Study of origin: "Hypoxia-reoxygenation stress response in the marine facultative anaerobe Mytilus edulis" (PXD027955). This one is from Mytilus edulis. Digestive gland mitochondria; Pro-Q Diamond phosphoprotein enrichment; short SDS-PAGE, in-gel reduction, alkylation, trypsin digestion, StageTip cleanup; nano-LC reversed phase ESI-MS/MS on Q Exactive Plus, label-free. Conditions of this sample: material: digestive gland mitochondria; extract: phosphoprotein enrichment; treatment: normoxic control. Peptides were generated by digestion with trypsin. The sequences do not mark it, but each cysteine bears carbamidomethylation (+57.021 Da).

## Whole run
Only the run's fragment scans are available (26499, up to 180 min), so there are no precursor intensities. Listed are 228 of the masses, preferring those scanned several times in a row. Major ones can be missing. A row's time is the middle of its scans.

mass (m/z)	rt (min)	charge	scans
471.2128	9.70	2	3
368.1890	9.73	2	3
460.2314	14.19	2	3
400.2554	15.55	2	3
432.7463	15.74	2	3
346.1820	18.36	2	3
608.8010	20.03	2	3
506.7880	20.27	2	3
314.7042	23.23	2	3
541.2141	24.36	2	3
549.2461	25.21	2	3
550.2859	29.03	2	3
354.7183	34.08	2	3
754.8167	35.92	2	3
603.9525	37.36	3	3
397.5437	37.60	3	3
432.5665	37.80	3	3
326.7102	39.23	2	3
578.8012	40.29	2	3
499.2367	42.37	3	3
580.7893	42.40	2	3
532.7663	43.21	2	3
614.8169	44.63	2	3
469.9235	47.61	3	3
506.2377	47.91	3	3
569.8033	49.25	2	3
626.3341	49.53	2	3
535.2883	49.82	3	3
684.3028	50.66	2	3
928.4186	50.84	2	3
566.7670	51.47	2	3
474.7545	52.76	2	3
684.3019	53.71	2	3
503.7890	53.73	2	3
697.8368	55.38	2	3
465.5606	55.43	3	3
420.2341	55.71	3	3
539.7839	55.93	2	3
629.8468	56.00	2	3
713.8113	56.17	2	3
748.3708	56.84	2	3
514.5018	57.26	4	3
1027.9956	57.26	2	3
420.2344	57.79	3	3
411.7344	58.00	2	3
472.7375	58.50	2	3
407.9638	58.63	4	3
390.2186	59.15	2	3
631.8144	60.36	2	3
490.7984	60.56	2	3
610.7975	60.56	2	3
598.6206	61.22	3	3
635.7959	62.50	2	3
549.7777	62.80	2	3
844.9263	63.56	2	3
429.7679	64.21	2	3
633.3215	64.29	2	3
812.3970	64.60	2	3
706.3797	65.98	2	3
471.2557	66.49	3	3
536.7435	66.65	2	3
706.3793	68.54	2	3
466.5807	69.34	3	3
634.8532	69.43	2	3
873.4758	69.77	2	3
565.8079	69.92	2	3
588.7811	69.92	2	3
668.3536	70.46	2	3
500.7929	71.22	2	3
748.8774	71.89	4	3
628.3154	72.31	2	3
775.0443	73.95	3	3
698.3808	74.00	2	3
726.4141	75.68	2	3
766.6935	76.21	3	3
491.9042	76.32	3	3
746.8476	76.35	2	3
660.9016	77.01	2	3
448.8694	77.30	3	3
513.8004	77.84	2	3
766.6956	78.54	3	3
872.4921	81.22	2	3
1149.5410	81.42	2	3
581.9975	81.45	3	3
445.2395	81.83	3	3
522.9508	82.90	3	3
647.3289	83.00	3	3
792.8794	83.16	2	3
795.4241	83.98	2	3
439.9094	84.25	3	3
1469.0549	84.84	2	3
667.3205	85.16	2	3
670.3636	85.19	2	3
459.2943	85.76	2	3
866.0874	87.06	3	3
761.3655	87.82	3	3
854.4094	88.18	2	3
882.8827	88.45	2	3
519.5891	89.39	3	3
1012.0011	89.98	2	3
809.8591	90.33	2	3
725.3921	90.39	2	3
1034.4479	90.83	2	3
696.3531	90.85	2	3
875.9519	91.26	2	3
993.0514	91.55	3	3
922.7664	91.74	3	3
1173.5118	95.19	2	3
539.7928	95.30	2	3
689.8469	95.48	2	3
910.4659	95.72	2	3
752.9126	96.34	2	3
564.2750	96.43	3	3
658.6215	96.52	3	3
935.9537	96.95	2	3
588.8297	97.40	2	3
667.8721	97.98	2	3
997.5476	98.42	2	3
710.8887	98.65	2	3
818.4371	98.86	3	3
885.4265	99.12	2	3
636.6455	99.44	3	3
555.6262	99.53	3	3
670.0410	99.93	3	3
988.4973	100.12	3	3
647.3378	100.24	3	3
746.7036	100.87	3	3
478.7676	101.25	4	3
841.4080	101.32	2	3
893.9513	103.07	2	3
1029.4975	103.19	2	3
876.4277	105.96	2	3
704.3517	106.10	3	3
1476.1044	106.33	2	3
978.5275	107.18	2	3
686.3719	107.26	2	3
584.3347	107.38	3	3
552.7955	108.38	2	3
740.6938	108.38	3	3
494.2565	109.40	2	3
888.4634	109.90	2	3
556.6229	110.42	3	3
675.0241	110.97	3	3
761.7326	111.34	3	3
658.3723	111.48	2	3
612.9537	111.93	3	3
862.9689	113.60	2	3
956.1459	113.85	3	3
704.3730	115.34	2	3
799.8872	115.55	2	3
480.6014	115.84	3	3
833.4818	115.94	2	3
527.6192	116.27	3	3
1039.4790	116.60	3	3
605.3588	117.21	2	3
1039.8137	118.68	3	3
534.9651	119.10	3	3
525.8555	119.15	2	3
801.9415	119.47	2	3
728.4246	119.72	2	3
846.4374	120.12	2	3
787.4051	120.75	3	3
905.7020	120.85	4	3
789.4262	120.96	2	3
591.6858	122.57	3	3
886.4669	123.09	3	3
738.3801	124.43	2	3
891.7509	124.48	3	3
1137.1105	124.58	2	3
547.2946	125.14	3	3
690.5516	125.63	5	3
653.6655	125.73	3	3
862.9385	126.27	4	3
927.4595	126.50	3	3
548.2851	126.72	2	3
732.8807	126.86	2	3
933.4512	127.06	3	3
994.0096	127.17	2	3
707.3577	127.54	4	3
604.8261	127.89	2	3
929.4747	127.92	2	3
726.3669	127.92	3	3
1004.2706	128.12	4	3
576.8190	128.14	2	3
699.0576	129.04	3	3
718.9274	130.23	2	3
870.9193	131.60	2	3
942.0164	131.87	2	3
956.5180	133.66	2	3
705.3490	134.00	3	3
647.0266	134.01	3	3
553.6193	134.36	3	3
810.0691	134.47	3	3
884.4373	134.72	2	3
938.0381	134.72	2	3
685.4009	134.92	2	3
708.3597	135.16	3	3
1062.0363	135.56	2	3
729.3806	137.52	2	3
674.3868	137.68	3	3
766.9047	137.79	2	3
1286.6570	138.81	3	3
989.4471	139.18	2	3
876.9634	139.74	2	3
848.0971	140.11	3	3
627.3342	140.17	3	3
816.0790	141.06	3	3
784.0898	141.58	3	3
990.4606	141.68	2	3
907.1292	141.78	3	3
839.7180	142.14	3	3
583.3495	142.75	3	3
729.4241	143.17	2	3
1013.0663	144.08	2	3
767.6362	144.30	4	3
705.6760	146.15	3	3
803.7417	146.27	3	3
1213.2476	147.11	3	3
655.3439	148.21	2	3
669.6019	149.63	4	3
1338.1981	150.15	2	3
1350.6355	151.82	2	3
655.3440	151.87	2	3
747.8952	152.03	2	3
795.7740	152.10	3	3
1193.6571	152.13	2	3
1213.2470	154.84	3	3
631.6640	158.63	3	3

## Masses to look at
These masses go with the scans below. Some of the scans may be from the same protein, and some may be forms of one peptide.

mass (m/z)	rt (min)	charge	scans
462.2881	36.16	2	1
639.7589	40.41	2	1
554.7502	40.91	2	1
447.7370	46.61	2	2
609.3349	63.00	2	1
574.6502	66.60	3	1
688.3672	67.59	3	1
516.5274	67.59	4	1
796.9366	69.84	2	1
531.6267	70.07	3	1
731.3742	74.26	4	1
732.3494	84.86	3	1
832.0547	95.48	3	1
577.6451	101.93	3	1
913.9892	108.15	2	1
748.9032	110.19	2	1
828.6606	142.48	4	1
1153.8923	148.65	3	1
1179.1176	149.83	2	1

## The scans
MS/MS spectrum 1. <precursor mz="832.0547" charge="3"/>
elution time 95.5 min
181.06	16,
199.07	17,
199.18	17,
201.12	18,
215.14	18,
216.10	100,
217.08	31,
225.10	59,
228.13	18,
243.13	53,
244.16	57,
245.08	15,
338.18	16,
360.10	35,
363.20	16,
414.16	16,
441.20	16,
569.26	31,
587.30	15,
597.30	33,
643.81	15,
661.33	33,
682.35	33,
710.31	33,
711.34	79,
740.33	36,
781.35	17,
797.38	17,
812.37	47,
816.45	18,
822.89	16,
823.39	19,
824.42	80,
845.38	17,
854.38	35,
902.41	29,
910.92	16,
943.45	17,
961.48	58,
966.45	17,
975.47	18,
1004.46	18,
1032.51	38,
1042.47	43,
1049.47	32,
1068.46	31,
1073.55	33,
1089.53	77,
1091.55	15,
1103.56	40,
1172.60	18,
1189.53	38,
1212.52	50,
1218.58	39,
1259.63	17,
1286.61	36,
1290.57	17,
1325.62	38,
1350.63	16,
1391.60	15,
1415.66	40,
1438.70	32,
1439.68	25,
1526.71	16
What each peak is: 363.20 y3+ +TSR, 597.30 y5+ +AY, 711.34 y6+ +N, 824.42 y7+ +L, 961.48 y8+ +H, 1032.51 y9+ +A, 1089.53 y10+ +G, 1350.63 y12+ +NM[+15.9949], 740.33 y13++ +E, 854.38 y15++ +EV, 910.92 y16++ +L, 975.47 y17++ +E, 216.10 b2+ +SQ, 943.45 y8-H2O+, 1218.58 y11-H2O+, 1286.61 y12-CH4SO+, 1415.66 y13-CH4SO+, 781.35 y14-NH3++, 845.38 y15-H2O++, 902.41 y16-NH3++, 966.45 y17-H2O++, 199.07 b2-NH3+, 414.16 b4-H2O+
Putative peptide: SQTDLELEVENM[+15.9949]GAHLNAYTSR, probability 99%

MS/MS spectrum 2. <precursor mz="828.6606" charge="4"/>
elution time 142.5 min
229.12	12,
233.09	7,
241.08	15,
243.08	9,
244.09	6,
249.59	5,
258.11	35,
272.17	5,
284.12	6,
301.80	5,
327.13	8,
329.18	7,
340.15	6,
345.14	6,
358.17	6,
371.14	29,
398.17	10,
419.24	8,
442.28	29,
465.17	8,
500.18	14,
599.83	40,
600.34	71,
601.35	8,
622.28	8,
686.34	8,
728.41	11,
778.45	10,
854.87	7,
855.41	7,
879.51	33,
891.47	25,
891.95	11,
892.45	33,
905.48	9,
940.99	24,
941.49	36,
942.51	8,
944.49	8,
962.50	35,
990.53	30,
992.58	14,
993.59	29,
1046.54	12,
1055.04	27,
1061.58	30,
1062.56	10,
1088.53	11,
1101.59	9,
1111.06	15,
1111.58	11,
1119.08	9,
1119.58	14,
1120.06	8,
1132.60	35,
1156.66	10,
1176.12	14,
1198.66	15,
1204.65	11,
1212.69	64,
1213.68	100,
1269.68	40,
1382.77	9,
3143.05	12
What each peak is: 442.28 y4+, 272.17 y5++ +T, 600.34 y6+ +G, 728.41 y7+ +Q, 891.47 y8+ +Y, 962.50 y9+ +A, 1061.58 y10+ +V, 1132.60 y11+ +A, 1269.68 y12+ +H, 1382.77 y13+ +L, 940.99 y17++, 990.53 y18++ +V, 1055.04 y19++ +E, 1119.08 y20++ +Q, 944.49 y9-H2O+, 1046.54 y19-NH3++, 243.08 b2-H2O+, 371.14 b3-H2O+, 500.18 b4-H2O+, 233.09 a2+, 327.13 internal-ETN-H2O, 329.18 internal-TNL, 345.14 internal-ETN, 941.49 y17++ isotope, 1119.58 y20++ isotope
Putative peptide: EMQEVETNLQEVVFDHLHAVAYQGTPLGR at M+1, probability 90%

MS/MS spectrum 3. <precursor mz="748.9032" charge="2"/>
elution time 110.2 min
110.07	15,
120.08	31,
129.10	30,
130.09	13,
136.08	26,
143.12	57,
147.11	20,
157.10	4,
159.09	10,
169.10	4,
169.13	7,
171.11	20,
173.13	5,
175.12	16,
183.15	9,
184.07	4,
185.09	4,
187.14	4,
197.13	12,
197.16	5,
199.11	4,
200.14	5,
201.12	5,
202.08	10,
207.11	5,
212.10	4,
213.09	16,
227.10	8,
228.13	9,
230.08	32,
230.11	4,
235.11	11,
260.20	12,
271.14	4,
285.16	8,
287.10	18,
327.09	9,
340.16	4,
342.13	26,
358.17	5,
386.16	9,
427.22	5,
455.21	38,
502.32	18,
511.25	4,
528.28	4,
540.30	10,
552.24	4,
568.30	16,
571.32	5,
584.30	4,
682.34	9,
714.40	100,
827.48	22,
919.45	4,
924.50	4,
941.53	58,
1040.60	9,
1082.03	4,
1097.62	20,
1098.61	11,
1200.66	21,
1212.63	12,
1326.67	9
What each peak is: 147.11 y1+ +K, 260.20 y2+ +L, 502.32 y4+ +EL, 714.40 y6+ +PD, 827.48 y7+ +L, 941.53 y8+ +N, 1040.60 y9+ +V, 1097.62 y10+ +G, 1212.63 y11+ +D, 1326.67 y12+ +N, 171.11 b2+ +GI, 285.16 b3+ +N, 129.10 y1-H2O+, 130.09 y1-NH3+, 924.50 y8-NH3+, 540.30 y10-H2O++, 143.12 a2+, 157.10 internal-GV, 185.09 internal-PD-CO, 200.14 internal-IN-CO, 202.08 internal-ND-CO, 213.09 internal-PD, 228.13 internal-IN, 230.08 internal-ND, 271.14 internal-GVN, 287.10 internal-NDG, 342.13 internal-PDE, 386.16 internal-NDGV, 455.21 internal-LPDE, 568.30 internal-PDELL
Putative peptide: GINDGVNLPDELLK, probability 99%

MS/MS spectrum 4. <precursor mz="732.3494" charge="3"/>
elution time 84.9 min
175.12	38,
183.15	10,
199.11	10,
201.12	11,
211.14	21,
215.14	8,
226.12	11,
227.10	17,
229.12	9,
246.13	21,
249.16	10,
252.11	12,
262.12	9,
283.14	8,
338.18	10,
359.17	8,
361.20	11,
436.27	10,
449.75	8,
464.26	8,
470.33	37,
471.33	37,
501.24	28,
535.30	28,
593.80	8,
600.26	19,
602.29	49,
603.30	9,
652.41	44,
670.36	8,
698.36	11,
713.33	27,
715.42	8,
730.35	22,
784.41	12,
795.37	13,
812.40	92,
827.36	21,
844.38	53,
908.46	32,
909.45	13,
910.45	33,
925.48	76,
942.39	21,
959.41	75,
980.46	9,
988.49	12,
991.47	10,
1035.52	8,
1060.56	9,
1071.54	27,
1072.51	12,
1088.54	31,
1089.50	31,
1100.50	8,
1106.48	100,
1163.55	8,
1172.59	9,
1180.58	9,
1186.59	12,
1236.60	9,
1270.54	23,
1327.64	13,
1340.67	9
What each peak is: 175.12 y1+ +R, 338.18 y2+ +Y, 501.24 y3+ +Y, 602.29 y4+ +T, 730.35 y5+ +Q, 844.38 y6+ +N, 959.41 y7+ +D, 1106.48 y8+ +F, 464.26 b4+, 535.30 b5+ +A, 698.36 b6+ +Y, 812.40 b7+ +N, 925.48 b8+ +L, 1088.54 b9+ +Y, 713.33 y5-NH3+, 827.36 y6-NH3+, 942.39 y7-NH3+, 795.37 b7-NH3+, 908.46 b8-NH3+, 1071.54 b9-NH3+, 436.27 a4+, 670.36 a6+, 784.41 a7+, 1060.56 a9+, 252.11 internal-NH
Putative peptide: LVNHAYNLYFDNQTYYR at M+1, probability 99%

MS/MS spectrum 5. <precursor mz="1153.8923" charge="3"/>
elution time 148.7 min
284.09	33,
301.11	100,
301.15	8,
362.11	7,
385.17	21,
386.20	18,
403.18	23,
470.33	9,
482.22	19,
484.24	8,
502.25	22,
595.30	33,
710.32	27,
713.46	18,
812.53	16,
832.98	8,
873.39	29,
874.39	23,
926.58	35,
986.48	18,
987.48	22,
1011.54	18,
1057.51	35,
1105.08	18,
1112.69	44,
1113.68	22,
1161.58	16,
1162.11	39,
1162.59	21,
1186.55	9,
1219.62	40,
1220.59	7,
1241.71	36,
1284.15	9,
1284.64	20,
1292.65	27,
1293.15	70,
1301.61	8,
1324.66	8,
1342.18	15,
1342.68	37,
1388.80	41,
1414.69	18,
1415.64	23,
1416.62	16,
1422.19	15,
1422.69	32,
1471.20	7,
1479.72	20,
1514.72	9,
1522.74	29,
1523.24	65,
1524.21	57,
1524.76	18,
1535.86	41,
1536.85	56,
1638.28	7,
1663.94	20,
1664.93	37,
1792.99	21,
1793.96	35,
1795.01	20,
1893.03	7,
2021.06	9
What each peak is: none made
Putative peptide: none found

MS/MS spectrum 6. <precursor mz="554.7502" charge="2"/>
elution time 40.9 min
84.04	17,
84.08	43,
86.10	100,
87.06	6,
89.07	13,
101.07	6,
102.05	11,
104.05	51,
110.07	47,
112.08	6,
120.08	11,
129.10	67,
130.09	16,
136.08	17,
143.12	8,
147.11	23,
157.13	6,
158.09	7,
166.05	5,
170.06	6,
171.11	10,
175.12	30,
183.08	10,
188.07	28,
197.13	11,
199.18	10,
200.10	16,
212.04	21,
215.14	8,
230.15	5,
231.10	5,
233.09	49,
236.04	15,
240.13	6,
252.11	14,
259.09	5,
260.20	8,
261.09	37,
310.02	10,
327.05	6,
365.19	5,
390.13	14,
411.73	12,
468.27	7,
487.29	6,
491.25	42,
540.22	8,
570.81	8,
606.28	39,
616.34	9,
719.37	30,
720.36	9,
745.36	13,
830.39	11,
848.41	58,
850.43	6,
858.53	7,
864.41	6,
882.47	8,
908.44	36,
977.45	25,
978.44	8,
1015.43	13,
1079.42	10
What each peak is: 175.12 y1+ +R, 491.25 y4+ +TNT, 606.28 y5+ +D, 719.37 y6+ +L, 848.41 y7+ +E, 977.45 y8+ +E, 261.09 b2+ +ME, 390.13 b3+ +E, 158.09 y1-NH3+, 830.39 y7-H2O+, 233.09 a2+, 231.10 internal-EE-CO, 259.09 internal-EE, 84.04 immonium E-H2O, 86.10 immonium L/I, 87.06 immonium N, 102.05 immonium E, 104.05 immonium M
Putative peptide: MEELDTNTR, probability 99%

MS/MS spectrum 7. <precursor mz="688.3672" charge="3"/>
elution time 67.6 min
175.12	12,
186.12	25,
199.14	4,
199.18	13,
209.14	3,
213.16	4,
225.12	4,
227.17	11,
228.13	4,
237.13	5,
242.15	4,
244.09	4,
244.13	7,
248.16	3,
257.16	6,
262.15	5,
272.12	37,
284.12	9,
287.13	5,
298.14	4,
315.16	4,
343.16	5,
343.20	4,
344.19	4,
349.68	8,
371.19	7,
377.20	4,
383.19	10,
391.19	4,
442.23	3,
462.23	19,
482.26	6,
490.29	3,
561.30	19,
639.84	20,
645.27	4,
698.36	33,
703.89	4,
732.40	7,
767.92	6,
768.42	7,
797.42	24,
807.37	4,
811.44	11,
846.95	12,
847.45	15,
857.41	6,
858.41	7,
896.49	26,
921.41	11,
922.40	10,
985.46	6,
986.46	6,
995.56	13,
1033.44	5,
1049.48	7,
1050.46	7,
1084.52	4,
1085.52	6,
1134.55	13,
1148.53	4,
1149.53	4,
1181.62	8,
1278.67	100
What each peak is: 175.12 y1+ +R, 391.19 y3+ +SE, 462.23 y4+ +A, 561.30 y5+ +V, 698.36 y6+ +H, 349.68 y6++, 797.42 y7+ +V, 896.49 y8+ +V, 995.56 y9+ +V, 1181.62 y11+ +GE, 1278.67 y12+ +P, 639.84 y12++, 703.89 y13++ +K, 732.40 y14++ +G, 767.92 y15++ +A, 811.44 y16++ +S, 846.95 y17++ +A, 272.12 b3+ +GDV, 371.19 b4+ +V, 442.23 b5+ +A, 287.13 y2-NH3+, 244.13 a3+, 343.20 a4+, 186.12 internal-GK, 199.14 internal-VV, 209.14 internal-VH-CO, 237.13 internal-VH, 257.16 internal-AGK, 284.12 internal-PGE, 344.19 internal-SAGK, 383.19 internal-PGEV, 482.26 internal-PGEVV, 768.42 y15++ isotope, 847.45 y17++ isotope
Putative peptide: GDVVASAGKPGEVVVHVASER, probability 99%

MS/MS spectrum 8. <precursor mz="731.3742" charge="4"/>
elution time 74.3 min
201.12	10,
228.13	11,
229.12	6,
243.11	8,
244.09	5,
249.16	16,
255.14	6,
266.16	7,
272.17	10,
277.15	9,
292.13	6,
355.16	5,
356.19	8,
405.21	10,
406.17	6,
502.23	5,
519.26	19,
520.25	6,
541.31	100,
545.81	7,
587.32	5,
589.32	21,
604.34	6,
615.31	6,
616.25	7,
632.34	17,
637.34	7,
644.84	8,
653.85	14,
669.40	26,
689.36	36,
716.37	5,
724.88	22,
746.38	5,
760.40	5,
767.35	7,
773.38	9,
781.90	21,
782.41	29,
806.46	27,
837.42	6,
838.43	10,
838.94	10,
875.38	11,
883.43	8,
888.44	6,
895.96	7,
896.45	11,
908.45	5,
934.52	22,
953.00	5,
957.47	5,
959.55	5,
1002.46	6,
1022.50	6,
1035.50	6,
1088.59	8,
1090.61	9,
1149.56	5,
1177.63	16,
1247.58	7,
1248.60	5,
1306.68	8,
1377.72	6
What each peak is: 272.17 y2+ +PR, 541.31 y5+ +PAT, 669.40 y6+ +K, 806.46 y7+ +H, 934.52 y8+ +Q, 1090.61 y10+ +GV, 545.81 y10++, 1177.63 y11+ +S, 589.32 y11++, 1306.68 y12+ +E, 653.85 y12++, 1377.72 y13+ +A, 689.36 y13++, 724.88 y14++ +A, 781.90 y15++ +N, 895.96 y17++ +DL, 277.15 b2+ +IY, 405.21 b3+ +Q, 519.26 b4+ +N, 632.34 b5+ +I, 760.40 b6+ +Q, 1247.58 b11+, 255.14 y2-NH3+, 356.19 y3-NH3+, 644.84 y12-H2O++, 716.37 y14-NH3++, 773.38 y15-NH3++, 502.23 b4-NH3+, 615.31 b5-NH3+, 1002.46 b9-NH3+, 249.16 a2+, 604.34 a5+, 201.12 internal-SL, 228.13 internal-NI, 229.12 internal-LD, 243.11 internal-QN, 244.09 internal-QD, 266.16 internal-HK, 292.13 internal-YQ, 406.17 internal-YQN, 782.41 y15++ isotope, 896.45 y17++ isotope
Putative peptide: IYQNIQDGSLDLNAAESGVQHKPATPR, probability 99%

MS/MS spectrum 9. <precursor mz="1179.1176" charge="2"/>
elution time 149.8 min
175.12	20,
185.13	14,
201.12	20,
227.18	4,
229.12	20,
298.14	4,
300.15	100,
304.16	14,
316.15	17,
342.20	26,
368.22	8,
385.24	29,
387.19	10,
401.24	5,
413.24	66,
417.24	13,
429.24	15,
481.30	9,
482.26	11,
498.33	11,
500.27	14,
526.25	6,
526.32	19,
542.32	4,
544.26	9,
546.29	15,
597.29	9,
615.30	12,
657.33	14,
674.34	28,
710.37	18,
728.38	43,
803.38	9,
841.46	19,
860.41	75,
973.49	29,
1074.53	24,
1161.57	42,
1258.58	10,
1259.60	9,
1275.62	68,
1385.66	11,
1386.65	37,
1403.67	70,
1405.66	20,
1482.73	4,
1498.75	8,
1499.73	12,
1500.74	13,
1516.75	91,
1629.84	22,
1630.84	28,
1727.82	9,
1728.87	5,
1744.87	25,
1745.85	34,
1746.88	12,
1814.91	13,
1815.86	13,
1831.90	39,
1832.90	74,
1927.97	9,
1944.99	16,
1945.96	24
What each peak is: 175.12 y1+ +R, 304.16 y2+ +E, 417.24 y3+ +I, 546.29 y4+ +E, 674.34 y5+ +Q, 803.38 y6+ +E, 860.41 y7+ +G, 973.49 y8+ +L, 1074.53 y9+ +T, 1161.57 y10+ +S, 1275.62 y11+ +N, 1403.67 y12+ +Q, 1516.75 y13+ +L, 1629.84 y14+ +I, 1744.87 y15+ +D, 1831.90 y16+ +S, 1944.99 y17+ +L, 185.13 b2+ +AI, 300.15 b3+ +D, 413.24 b4+ +I, 526.32 b5+ +L, 728.38 b7+ +SD, 841.46 b8+ +I, 1258.58 y11-NH3+, 1385.66 y12-H2O+, 1386.65 y12-NH3+, 1498.75 y13-H2O+, 1499.73 y13-NH3+, 1927.97 y17-NH3+, 710.37 b7-H2O+, 385.24 a4+, 498.33 a5+, 201.12 internal-LS, 227.18 internal-IL, 229.12 internal-ID, 298.14 internal-LSD-H2O, 316.15 internal-LSD, 342.20 internal-IDI, 429.24 internal-DILS, 1500.74 y13-NH3+ isotope, 1630.84 y14+ isotope, 1832.90 y16+ isotope
Putative peptide: AIDILSDILQNSTLGEQEIER, probability 99%

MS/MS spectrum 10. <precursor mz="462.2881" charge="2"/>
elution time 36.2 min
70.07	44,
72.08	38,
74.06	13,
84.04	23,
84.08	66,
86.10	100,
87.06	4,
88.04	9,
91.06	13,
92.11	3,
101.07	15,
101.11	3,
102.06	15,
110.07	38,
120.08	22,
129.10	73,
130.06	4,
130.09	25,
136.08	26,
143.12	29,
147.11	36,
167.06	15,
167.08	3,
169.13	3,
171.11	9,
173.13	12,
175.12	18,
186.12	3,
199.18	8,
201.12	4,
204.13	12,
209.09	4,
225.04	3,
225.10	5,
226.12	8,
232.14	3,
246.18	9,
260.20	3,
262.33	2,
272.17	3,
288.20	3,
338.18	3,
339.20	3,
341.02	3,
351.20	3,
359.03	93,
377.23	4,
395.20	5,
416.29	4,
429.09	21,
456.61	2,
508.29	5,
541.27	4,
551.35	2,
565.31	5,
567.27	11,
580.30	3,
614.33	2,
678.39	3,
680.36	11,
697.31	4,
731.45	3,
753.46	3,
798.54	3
What each peak is: 147.11 y1+ +K, 246.18 y2+ +V, 416.29 y4+ +GI, 753.46 y7+ +SHI, 377.23 y7++, 171.11 b2+ +GL, 395.20 b4+ +SH, 508.29 b5+ +I, 565.31 b6+ +G, 678.39 b7+ +I, 129.10 y1-H2O+, 130.09 y1-NH3+, 143.12 a2+, 338.18 internal-LSH, 72.08 immonium V, 84.08 immonium K-NH3, 86.10 immonium L/I, 101.11 immonium K, 110.07 immonium H
Putative peptide: GLSHIGIVK, probability 98%

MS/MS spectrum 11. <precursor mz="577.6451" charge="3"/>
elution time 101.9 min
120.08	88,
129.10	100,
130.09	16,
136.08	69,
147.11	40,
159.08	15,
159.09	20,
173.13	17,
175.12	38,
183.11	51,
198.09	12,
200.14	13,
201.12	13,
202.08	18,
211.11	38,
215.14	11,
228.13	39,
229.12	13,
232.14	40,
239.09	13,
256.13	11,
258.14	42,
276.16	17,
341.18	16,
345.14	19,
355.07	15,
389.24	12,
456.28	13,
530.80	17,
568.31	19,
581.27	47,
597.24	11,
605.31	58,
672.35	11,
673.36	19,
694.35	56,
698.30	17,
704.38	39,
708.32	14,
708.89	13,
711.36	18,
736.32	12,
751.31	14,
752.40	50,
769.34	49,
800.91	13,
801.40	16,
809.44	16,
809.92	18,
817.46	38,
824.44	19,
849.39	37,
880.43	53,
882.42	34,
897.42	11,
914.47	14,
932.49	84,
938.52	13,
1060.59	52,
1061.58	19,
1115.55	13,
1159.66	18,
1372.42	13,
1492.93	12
What each peak is: 147.11 y1+ +K, 276.16 y2+ +E, 389.24 y3+ +I, 605.31 y5+ +SE, 704.38 y6+ +V, 817.46 y7+ +I, 932.49 y8+ +D, 1060.59 y9+ +K, 530.80 y9++, 1159.66 y10+ +V, 673.36 y12++ +AD, 708.89 y13++ +A, 752.40 y14++ +S, 228.13 b2+ +LN, 129.10 y1-H2O+, 130.09 y1-NH3+, 258.14 y2-H2O+, 800.91 y15-NH3++, 211.11 b2-NH3+, 897.42 b9-NH3+, 200.14 a2+, 345.14 internal-SAAD, 456.28 internal-VKDI
Putative peptide: LNSAADVKDIVSEIEK, probability 99%

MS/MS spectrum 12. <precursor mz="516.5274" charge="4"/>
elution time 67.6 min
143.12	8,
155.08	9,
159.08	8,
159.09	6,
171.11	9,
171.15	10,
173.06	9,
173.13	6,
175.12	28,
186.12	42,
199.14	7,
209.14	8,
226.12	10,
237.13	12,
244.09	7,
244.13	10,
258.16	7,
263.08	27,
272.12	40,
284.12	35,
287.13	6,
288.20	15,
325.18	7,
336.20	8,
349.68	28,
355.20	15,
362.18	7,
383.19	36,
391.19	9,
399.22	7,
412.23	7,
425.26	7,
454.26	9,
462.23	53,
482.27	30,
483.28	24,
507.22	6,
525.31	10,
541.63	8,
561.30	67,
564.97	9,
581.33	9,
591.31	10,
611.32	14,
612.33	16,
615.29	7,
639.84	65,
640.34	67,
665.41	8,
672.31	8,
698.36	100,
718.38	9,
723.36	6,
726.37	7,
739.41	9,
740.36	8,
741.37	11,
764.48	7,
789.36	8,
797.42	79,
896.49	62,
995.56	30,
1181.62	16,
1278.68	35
The same neutral mass as scan 7, in a different charge state and at about the same time. The peaks in common include scan 7's y6+, y6++, y7+, y8+, y9+, y11+, y12+ and y12++.
What each peak is: 175.12 y1+ +R, 391.19 y3+ +SE, 462.23 y4+ +A, 561.30 y5+ +V, 698.36 y6+ +H, 349.68 y6++, 797.42 y7+ +V, 399.22 y7++, 896.49 y8+ +V, 995.56 y9+ +V, 1181.62 y11+ +GE, 591.31 y11++, 1278.68 y12+ +P, 639.84 y12++, 564.97 y17+++, 173.06 b2+ +GD, 272.12 b3+ +V, 287.13 y2-NH3+, 244.13 a3+, 143.12 internal-VA-CO, 155.08 internal-PG, 159.08 internal-AS, 171.11 internal-VA, 171.15 internal-VV-CO, 186.12 internal-GK, 199.14 internal-VV, 209.14 internal-VH-CO, 237.13 internal-VH, 284.12 internal-PGE, 336.20 internal-VVH, 383.19 internal-PGEV, 581.33 internal-PGEVVV, 640.34 y12++ isotope
Putative peptide: GDVVASAGKPGEVVVHVASER, probability 99%

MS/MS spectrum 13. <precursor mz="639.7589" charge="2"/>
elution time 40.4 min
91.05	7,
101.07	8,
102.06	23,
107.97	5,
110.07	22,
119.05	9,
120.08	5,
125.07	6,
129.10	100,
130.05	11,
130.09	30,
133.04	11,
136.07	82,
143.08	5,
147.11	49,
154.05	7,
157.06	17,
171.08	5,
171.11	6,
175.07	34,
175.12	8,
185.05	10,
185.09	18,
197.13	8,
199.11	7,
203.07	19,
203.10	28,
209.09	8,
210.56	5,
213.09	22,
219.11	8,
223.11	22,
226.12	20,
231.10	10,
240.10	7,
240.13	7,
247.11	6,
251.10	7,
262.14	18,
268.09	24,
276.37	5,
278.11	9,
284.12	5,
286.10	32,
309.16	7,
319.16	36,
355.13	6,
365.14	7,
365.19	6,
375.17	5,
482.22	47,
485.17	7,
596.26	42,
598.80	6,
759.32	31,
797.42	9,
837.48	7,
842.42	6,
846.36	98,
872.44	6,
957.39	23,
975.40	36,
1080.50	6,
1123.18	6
What each peak is: 147.11 y1+ +K, 262.14 y2+ +D, 319.16 y3+ +G, 482.22 y4+ +Y, 596.26 y5+ +N, 759.32 y6+ +Y, 846.36 y7+ +S, 975.40 y8+ +E, 203.07 b2+ +DS, 129.10 y1-H2O+, 130.09 y1-NH3+, 957.39 y8-H2O+, 185.05 b2-H2O+, 286.10 b3-H2O+, 175.07 a2+, 203.10 internal-TE-CO, 213.09 internal-TE-H2O, 223.11 internal-SY-CO, 231.10 internal-TE, 251.10 internal-SY, 278.11 internal-YN, 365.14 internal-SYN, 102.06 immonium E, 136.07 immonium Y
Putative peptide: DSTESYNYGDK, probability 99%

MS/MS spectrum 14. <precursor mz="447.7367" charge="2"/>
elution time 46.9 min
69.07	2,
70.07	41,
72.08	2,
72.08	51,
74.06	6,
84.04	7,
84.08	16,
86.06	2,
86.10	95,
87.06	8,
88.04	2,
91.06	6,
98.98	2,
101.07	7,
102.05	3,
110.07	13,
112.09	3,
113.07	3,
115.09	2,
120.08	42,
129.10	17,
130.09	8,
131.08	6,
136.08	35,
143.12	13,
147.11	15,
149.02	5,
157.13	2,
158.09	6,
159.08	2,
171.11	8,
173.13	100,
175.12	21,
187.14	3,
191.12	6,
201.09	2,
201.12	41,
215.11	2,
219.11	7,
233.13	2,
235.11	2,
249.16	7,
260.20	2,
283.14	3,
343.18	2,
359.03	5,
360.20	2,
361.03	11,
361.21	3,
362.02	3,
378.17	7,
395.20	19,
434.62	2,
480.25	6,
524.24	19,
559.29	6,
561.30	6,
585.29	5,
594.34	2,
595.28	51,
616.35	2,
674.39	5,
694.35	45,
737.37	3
What each peak is: 175.12 y1+ +R, 395.20 y3+ +YG, 524.24 y4+ +E, 595.28 y5+ +A, 694.35 y6+ +V, 201.12 b2+ +SL, 158.09 y1-NH3+, 215.11 y2-NH3+, 378.17 y3-NH3+, 173.13 a2+, 143.12 internal-VA-CO, 171.11 internal-VA, 201.09 internal-AE, 72.08 immonium V, 84.04 immonium E-H2O, 86.10 immonium L/I, 102.05 immonium E, 112.09 immonium R-NH3, 136.08 immonium Y
Putative peptide: SLVAEYGR, probability 99%

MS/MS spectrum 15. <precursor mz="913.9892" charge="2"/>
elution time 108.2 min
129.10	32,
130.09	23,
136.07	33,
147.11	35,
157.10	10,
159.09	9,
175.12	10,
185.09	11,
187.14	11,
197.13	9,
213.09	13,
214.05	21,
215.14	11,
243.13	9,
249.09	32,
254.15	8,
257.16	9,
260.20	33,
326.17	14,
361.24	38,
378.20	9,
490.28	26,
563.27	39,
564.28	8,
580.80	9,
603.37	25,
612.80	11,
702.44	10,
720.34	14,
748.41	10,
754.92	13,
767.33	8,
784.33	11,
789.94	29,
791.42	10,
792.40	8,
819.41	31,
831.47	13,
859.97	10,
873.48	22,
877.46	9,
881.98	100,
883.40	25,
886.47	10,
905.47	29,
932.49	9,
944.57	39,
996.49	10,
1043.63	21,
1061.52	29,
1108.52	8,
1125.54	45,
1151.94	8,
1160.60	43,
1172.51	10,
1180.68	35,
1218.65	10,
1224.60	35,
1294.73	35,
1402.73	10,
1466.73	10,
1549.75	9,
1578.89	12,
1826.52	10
What each peak is: 147.11 y1+ +K, 260.20 y2+ +I, 361.24 y3+ +T, 490.28 y4+ +E, 603.37 y5+ +L, 702.44 y6+ +V, 831.47 y7+ +E, 944.57 y8+ +I, 1043.63 y9+ +V, 1180.68 y10+ +H, 1294.73 y11+ +N, 1578.89 y15+, 789.94 y15++, 249.09 b2+ +TM[+15.9949], 784.33 b8+, 883.40 b9+ +V, 996.49 b10+ +I, 1125.54 b11+ +E, 563.27 b11++, 1224.60 b12+ +V, 612.80 b12++, 1466.73 b14+ +LE, 129.10 y1-H2O+, 130.09 y1-NH3+, 185.09 b2-CH4SO+, 720.34 b8-CH4SO+, 819.41 b9-CH4SO+, 932.49 b10-CH4SO+, 1108.52 b11-NH3+, 1160.60 b12-CH4SO+, 1402.73 b14-CH4SO+, 1549.75 b15-H2O+, 881.98 parent-CH4SO++, 905.47 parent-NH3++, 157.10 internal-GV, 187.14 internal-TI-CO, 197.13 internal-TI-H2O, 215.14 internal-TI, 243.13 internal-IE
Putative peptide: TM[+15.9949]AGGVNHVIEVLETIK, probability 99%

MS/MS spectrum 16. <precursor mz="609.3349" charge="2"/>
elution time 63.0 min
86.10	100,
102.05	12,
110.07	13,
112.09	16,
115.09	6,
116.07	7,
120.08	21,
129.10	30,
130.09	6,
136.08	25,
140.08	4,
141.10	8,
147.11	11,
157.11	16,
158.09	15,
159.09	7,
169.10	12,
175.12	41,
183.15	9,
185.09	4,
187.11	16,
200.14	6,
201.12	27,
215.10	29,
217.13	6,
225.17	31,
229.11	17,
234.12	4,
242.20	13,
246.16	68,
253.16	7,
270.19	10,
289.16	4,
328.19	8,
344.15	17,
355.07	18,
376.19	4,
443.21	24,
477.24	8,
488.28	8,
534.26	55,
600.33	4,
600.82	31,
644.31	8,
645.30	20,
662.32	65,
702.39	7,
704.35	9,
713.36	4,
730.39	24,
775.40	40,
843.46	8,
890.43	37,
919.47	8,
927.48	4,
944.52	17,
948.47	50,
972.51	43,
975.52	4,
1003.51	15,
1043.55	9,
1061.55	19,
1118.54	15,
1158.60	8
What each peak is: 175.12 y1+ +R, 246.16 y2+ +A, 488.28 y4+ +IE, 704.35 y6+ +SE, 948.47 y8+ +PF, 1061.55 y9+ +I, 270.19 b2+ +RI, 730.39 b6+, 843.46 b7+ +I, 972.51 b8+ +E, 1043.55 b9+ +A, 157.11 y1-H2O+, 158.09 y1-NH3+, 253.16 b2-NH3+, 713.36 b6-NH3+, 242.20 a2+, 702.39 a6+, 944.52 a8+, 600.33 parent-H2O++, 600.82 parent-NH3++, 443.21 internal-EIEA, 86.10 immonium L/I, 102.05 immonium E, 112.09 immonium R-NH3, 120.08 immonium F
Putative peptide: RIPFSEIEAR, probability 99%

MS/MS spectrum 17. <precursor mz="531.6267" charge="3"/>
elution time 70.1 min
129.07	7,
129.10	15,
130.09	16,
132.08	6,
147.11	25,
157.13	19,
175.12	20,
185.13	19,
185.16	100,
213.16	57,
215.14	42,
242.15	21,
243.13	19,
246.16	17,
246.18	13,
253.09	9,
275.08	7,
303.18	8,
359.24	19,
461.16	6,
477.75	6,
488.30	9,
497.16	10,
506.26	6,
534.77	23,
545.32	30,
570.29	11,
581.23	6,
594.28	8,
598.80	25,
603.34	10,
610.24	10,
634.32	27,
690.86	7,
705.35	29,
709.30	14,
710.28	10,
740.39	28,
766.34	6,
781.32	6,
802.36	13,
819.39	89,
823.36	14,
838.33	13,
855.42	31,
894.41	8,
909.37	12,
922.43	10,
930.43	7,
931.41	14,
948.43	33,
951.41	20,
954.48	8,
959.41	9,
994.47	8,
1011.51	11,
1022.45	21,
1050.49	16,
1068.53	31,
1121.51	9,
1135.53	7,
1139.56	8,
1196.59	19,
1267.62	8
What each peak is: 147.11 y1+ +K, 246.18 y2+ +V, 488.30 y4+ +EL, 603.34 y5+ +D, 740.39 y6+ +H, 855.42 y7+ +D, 954.48 y8+ +V, 477.75 y8++, 1011.51 y9+ +G, 506.26 y9++, 1068.53 y10+ +G, 534.77 y10++, 1139.56 y11+ +A, 570.29 y11++, 1196.59 y12+ +G, 598.80 y12++, 1267.62 y13+ +A, 634.32 y13++, 690.86 y14++ +L, 213.16 b2+ +IV, 129.10 y1-H2O+, 130.09 y1-NH3+, 185.16 a2+, 129.07 internal-AG, 157.13 internal-LA-CO, 185.13 internal-LA, 215.14 internal-EL-CO, 242.15 internal-LAG, 243.13 internal-EL, 253.09 internal-DH, 497.16 internal-DHDE
Putative peptide: IVLAGAGGVDHDELVK, probability 99%

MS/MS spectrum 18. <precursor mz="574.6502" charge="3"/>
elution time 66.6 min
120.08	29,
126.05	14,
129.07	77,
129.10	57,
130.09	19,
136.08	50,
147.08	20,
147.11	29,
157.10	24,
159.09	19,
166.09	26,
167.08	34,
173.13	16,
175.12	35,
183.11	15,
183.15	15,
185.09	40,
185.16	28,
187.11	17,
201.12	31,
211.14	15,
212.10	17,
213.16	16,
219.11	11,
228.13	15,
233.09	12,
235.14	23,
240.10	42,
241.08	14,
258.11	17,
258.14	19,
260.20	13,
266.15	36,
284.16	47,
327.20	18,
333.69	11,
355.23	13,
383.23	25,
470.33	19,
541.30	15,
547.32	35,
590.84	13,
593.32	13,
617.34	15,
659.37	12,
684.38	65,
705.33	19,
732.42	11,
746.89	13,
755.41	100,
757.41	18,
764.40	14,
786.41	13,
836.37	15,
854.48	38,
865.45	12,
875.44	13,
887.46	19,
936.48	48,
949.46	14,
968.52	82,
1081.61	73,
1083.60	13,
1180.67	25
What each peak is: 175.12 y1+ +R, 547.32 y5+, 684.38 y6+ +H, 755.41 y7+ +A, 854.48 y8+ +V, 968.52 y9+ +N, 1081.61 y10+ +L, 541.30 y10++, 1180.67 y11+ +V, 590.84 y11++, 732.42 y14++ +PSV, 258.11 b2+ +EQ, 333.69 y6-H2O++, 240.10 b2-H2O+, 241.08 b2-NH3+, 266.15 internal-PSV-H2O, 284.16 internal-PSV, 327.20 internal-VLN, 383.23 internal-PSVV
Putative peptide: EQPSVVLNVAHTTAVR at M+1, probability 99%

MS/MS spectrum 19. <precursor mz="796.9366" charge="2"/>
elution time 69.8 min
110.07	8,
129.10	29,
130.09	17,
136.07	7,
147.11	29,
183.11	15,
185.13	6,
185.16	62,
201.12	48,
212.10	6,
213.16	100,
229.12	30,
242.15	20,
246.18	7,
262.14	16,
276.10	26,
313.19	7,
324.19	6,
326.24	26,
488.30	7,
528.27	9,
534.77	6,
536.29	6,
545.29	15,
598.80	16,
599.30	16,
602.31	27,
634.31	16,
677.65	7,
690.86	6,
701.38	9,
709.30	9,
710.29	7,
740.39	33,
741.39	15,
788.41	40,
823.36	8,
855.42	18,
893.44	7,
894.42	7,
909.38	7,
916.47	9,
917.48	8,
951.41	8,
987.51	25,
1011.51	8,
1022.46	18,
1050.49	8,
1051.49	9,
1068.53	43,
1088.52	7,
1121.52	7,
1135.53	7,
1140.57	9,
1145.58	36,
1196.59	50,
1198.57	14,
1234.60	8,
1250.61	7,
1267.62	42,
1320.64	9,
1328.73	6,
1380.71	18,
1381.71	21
Same neutral mass as scan 17, in a different charge state and at about the same time. The peaks in common include scan 17's y9+, y10+, y10++, y12+, y12++, y13+, y13++ and y14++.
What each peak is: 147.11 y1+ +K, 246.18 y2+ +V, 488.30 y4+ +EL, 740.39 y6+ +HD, 855.42 y7+ +D, 1011.51 y9+ +GV, 1068.53 y10+ +G, 534.77 y10++, 1196.59 y12+ +GA, 598.80 y12++, 1267.62 y13+ +A, 634.31 y13++, 1380.71 y14+ +L, 690.86 y14++, 213.16 b2+ +IV, 326.24 b3+ +L, 1234.60 b13+, 129.10 y1-H2O+, 130.09 y1-NH3+, 1051.49 y10-NH3+, 1250.61 y13-NH3+, 185.16 a2+, 185.13 internal-LA, 242.15 internal-LAG, 313.19 internal-LAGA, 110.07 immonium H, 599.30 y12++ isotope, 1381.71 y14+ isotope
Putative peptide: IVLAGAGGVDHDELVK, probability 99%

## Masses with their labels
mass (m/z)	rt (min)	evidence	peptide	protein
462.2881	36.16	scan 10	GLSHIGIVK	lysophospholipase (A0A8S3REG6)
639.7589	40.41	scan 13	DSTESYNYGDK	lysophospholipase (A0A8S3REG6)
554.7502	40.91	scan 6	MEELDTNTR	ABCD2 (A0A8S3SJM0)
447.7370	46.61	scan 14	SLVAEYGR	lysophospholipase (A0A8S3REG6)
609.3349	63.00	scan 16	RIPFSEIEAR	PMPCB (A0A8S3U3K4)
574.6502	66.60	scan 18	EQPSVVLNVAHTTAVR at M+1	lysophospholipase (A0A8S3REG6)
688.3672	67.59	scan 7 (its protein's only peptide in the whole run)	GDVVASAGKPGEVVVHVASER	UspA domain-containing protein (A0A8S3QCV8) (rests on one peptide)
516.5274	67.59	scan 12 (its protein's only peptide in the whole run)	GDVVASAGKPGEVVVHVASER	UspA domain-containing protein (A0A8S3QCV8) (rests on one peptide)
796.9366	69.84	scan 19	IVLAGAGGVDHDELVK	PMPCB (A0A8S3U3K4)
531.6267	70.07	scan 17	IVLAGAGGVDHDELVK	PMPCB (A0A8S3U3K4)
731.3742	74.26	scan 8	IYQNIQDGSLDLNAAESGVQHKPATPR	Ras-related protein Rab-14 (A0A8S3SYA7)
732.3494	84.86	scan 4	LVNHAYNLYFDNQTYYR at M+1	ABCD2 (A0A8S3SJM0)
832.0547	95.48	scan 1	SQTDLELEVENM[+15.9949]GAHLNAYTSR	PMPCB (A0A8S3U3K4)
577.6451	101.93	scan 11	LNSAADVKDIVSEIEK	RANGAP1 (A0A8S3SIB2)
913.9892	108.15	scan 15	TM[+15.9949]AGGVNHVIEVLETIK	PrlC (A0A8S3UXM1)
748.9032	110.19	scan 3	GINDGVNLPDELLK	CYTH (A0A8S3RV55)
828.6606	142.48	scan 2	EMQEVETNLQEVVFDHLHAVAYQGTPLGR at M+1	PMPCB (A0A8S3U3K4)
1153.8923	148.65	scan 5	unknown	-
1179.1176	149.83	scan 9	AIDILSDILQNSTLGEQEIER	PMPCB (A0A8S3U3K4)

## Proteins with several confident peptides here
- Scans 1, 2, 9, 16, 17 and 19: 5 peptides of PMPCB (MEDL_52818, A0A8S3U3K4). These scans cover residues 56-77, 140-160, 168-196, 226-241 and 406-415 of its 463 residues.
- Scans 4 and 6: 2 peptides of ABCD2 (MEDL_32465, A0A8S3SJM0). These scans cover residues 173-189 and 690-698 of its 740 residues.
- Scans 10, 13, 14 and 18: 4 peptides of lysophospholipase (MEDL_19568, A0A8S3REG6). These scans cover residues 52-67, 120-127, 369-377 and 542-552 of its 625 residues.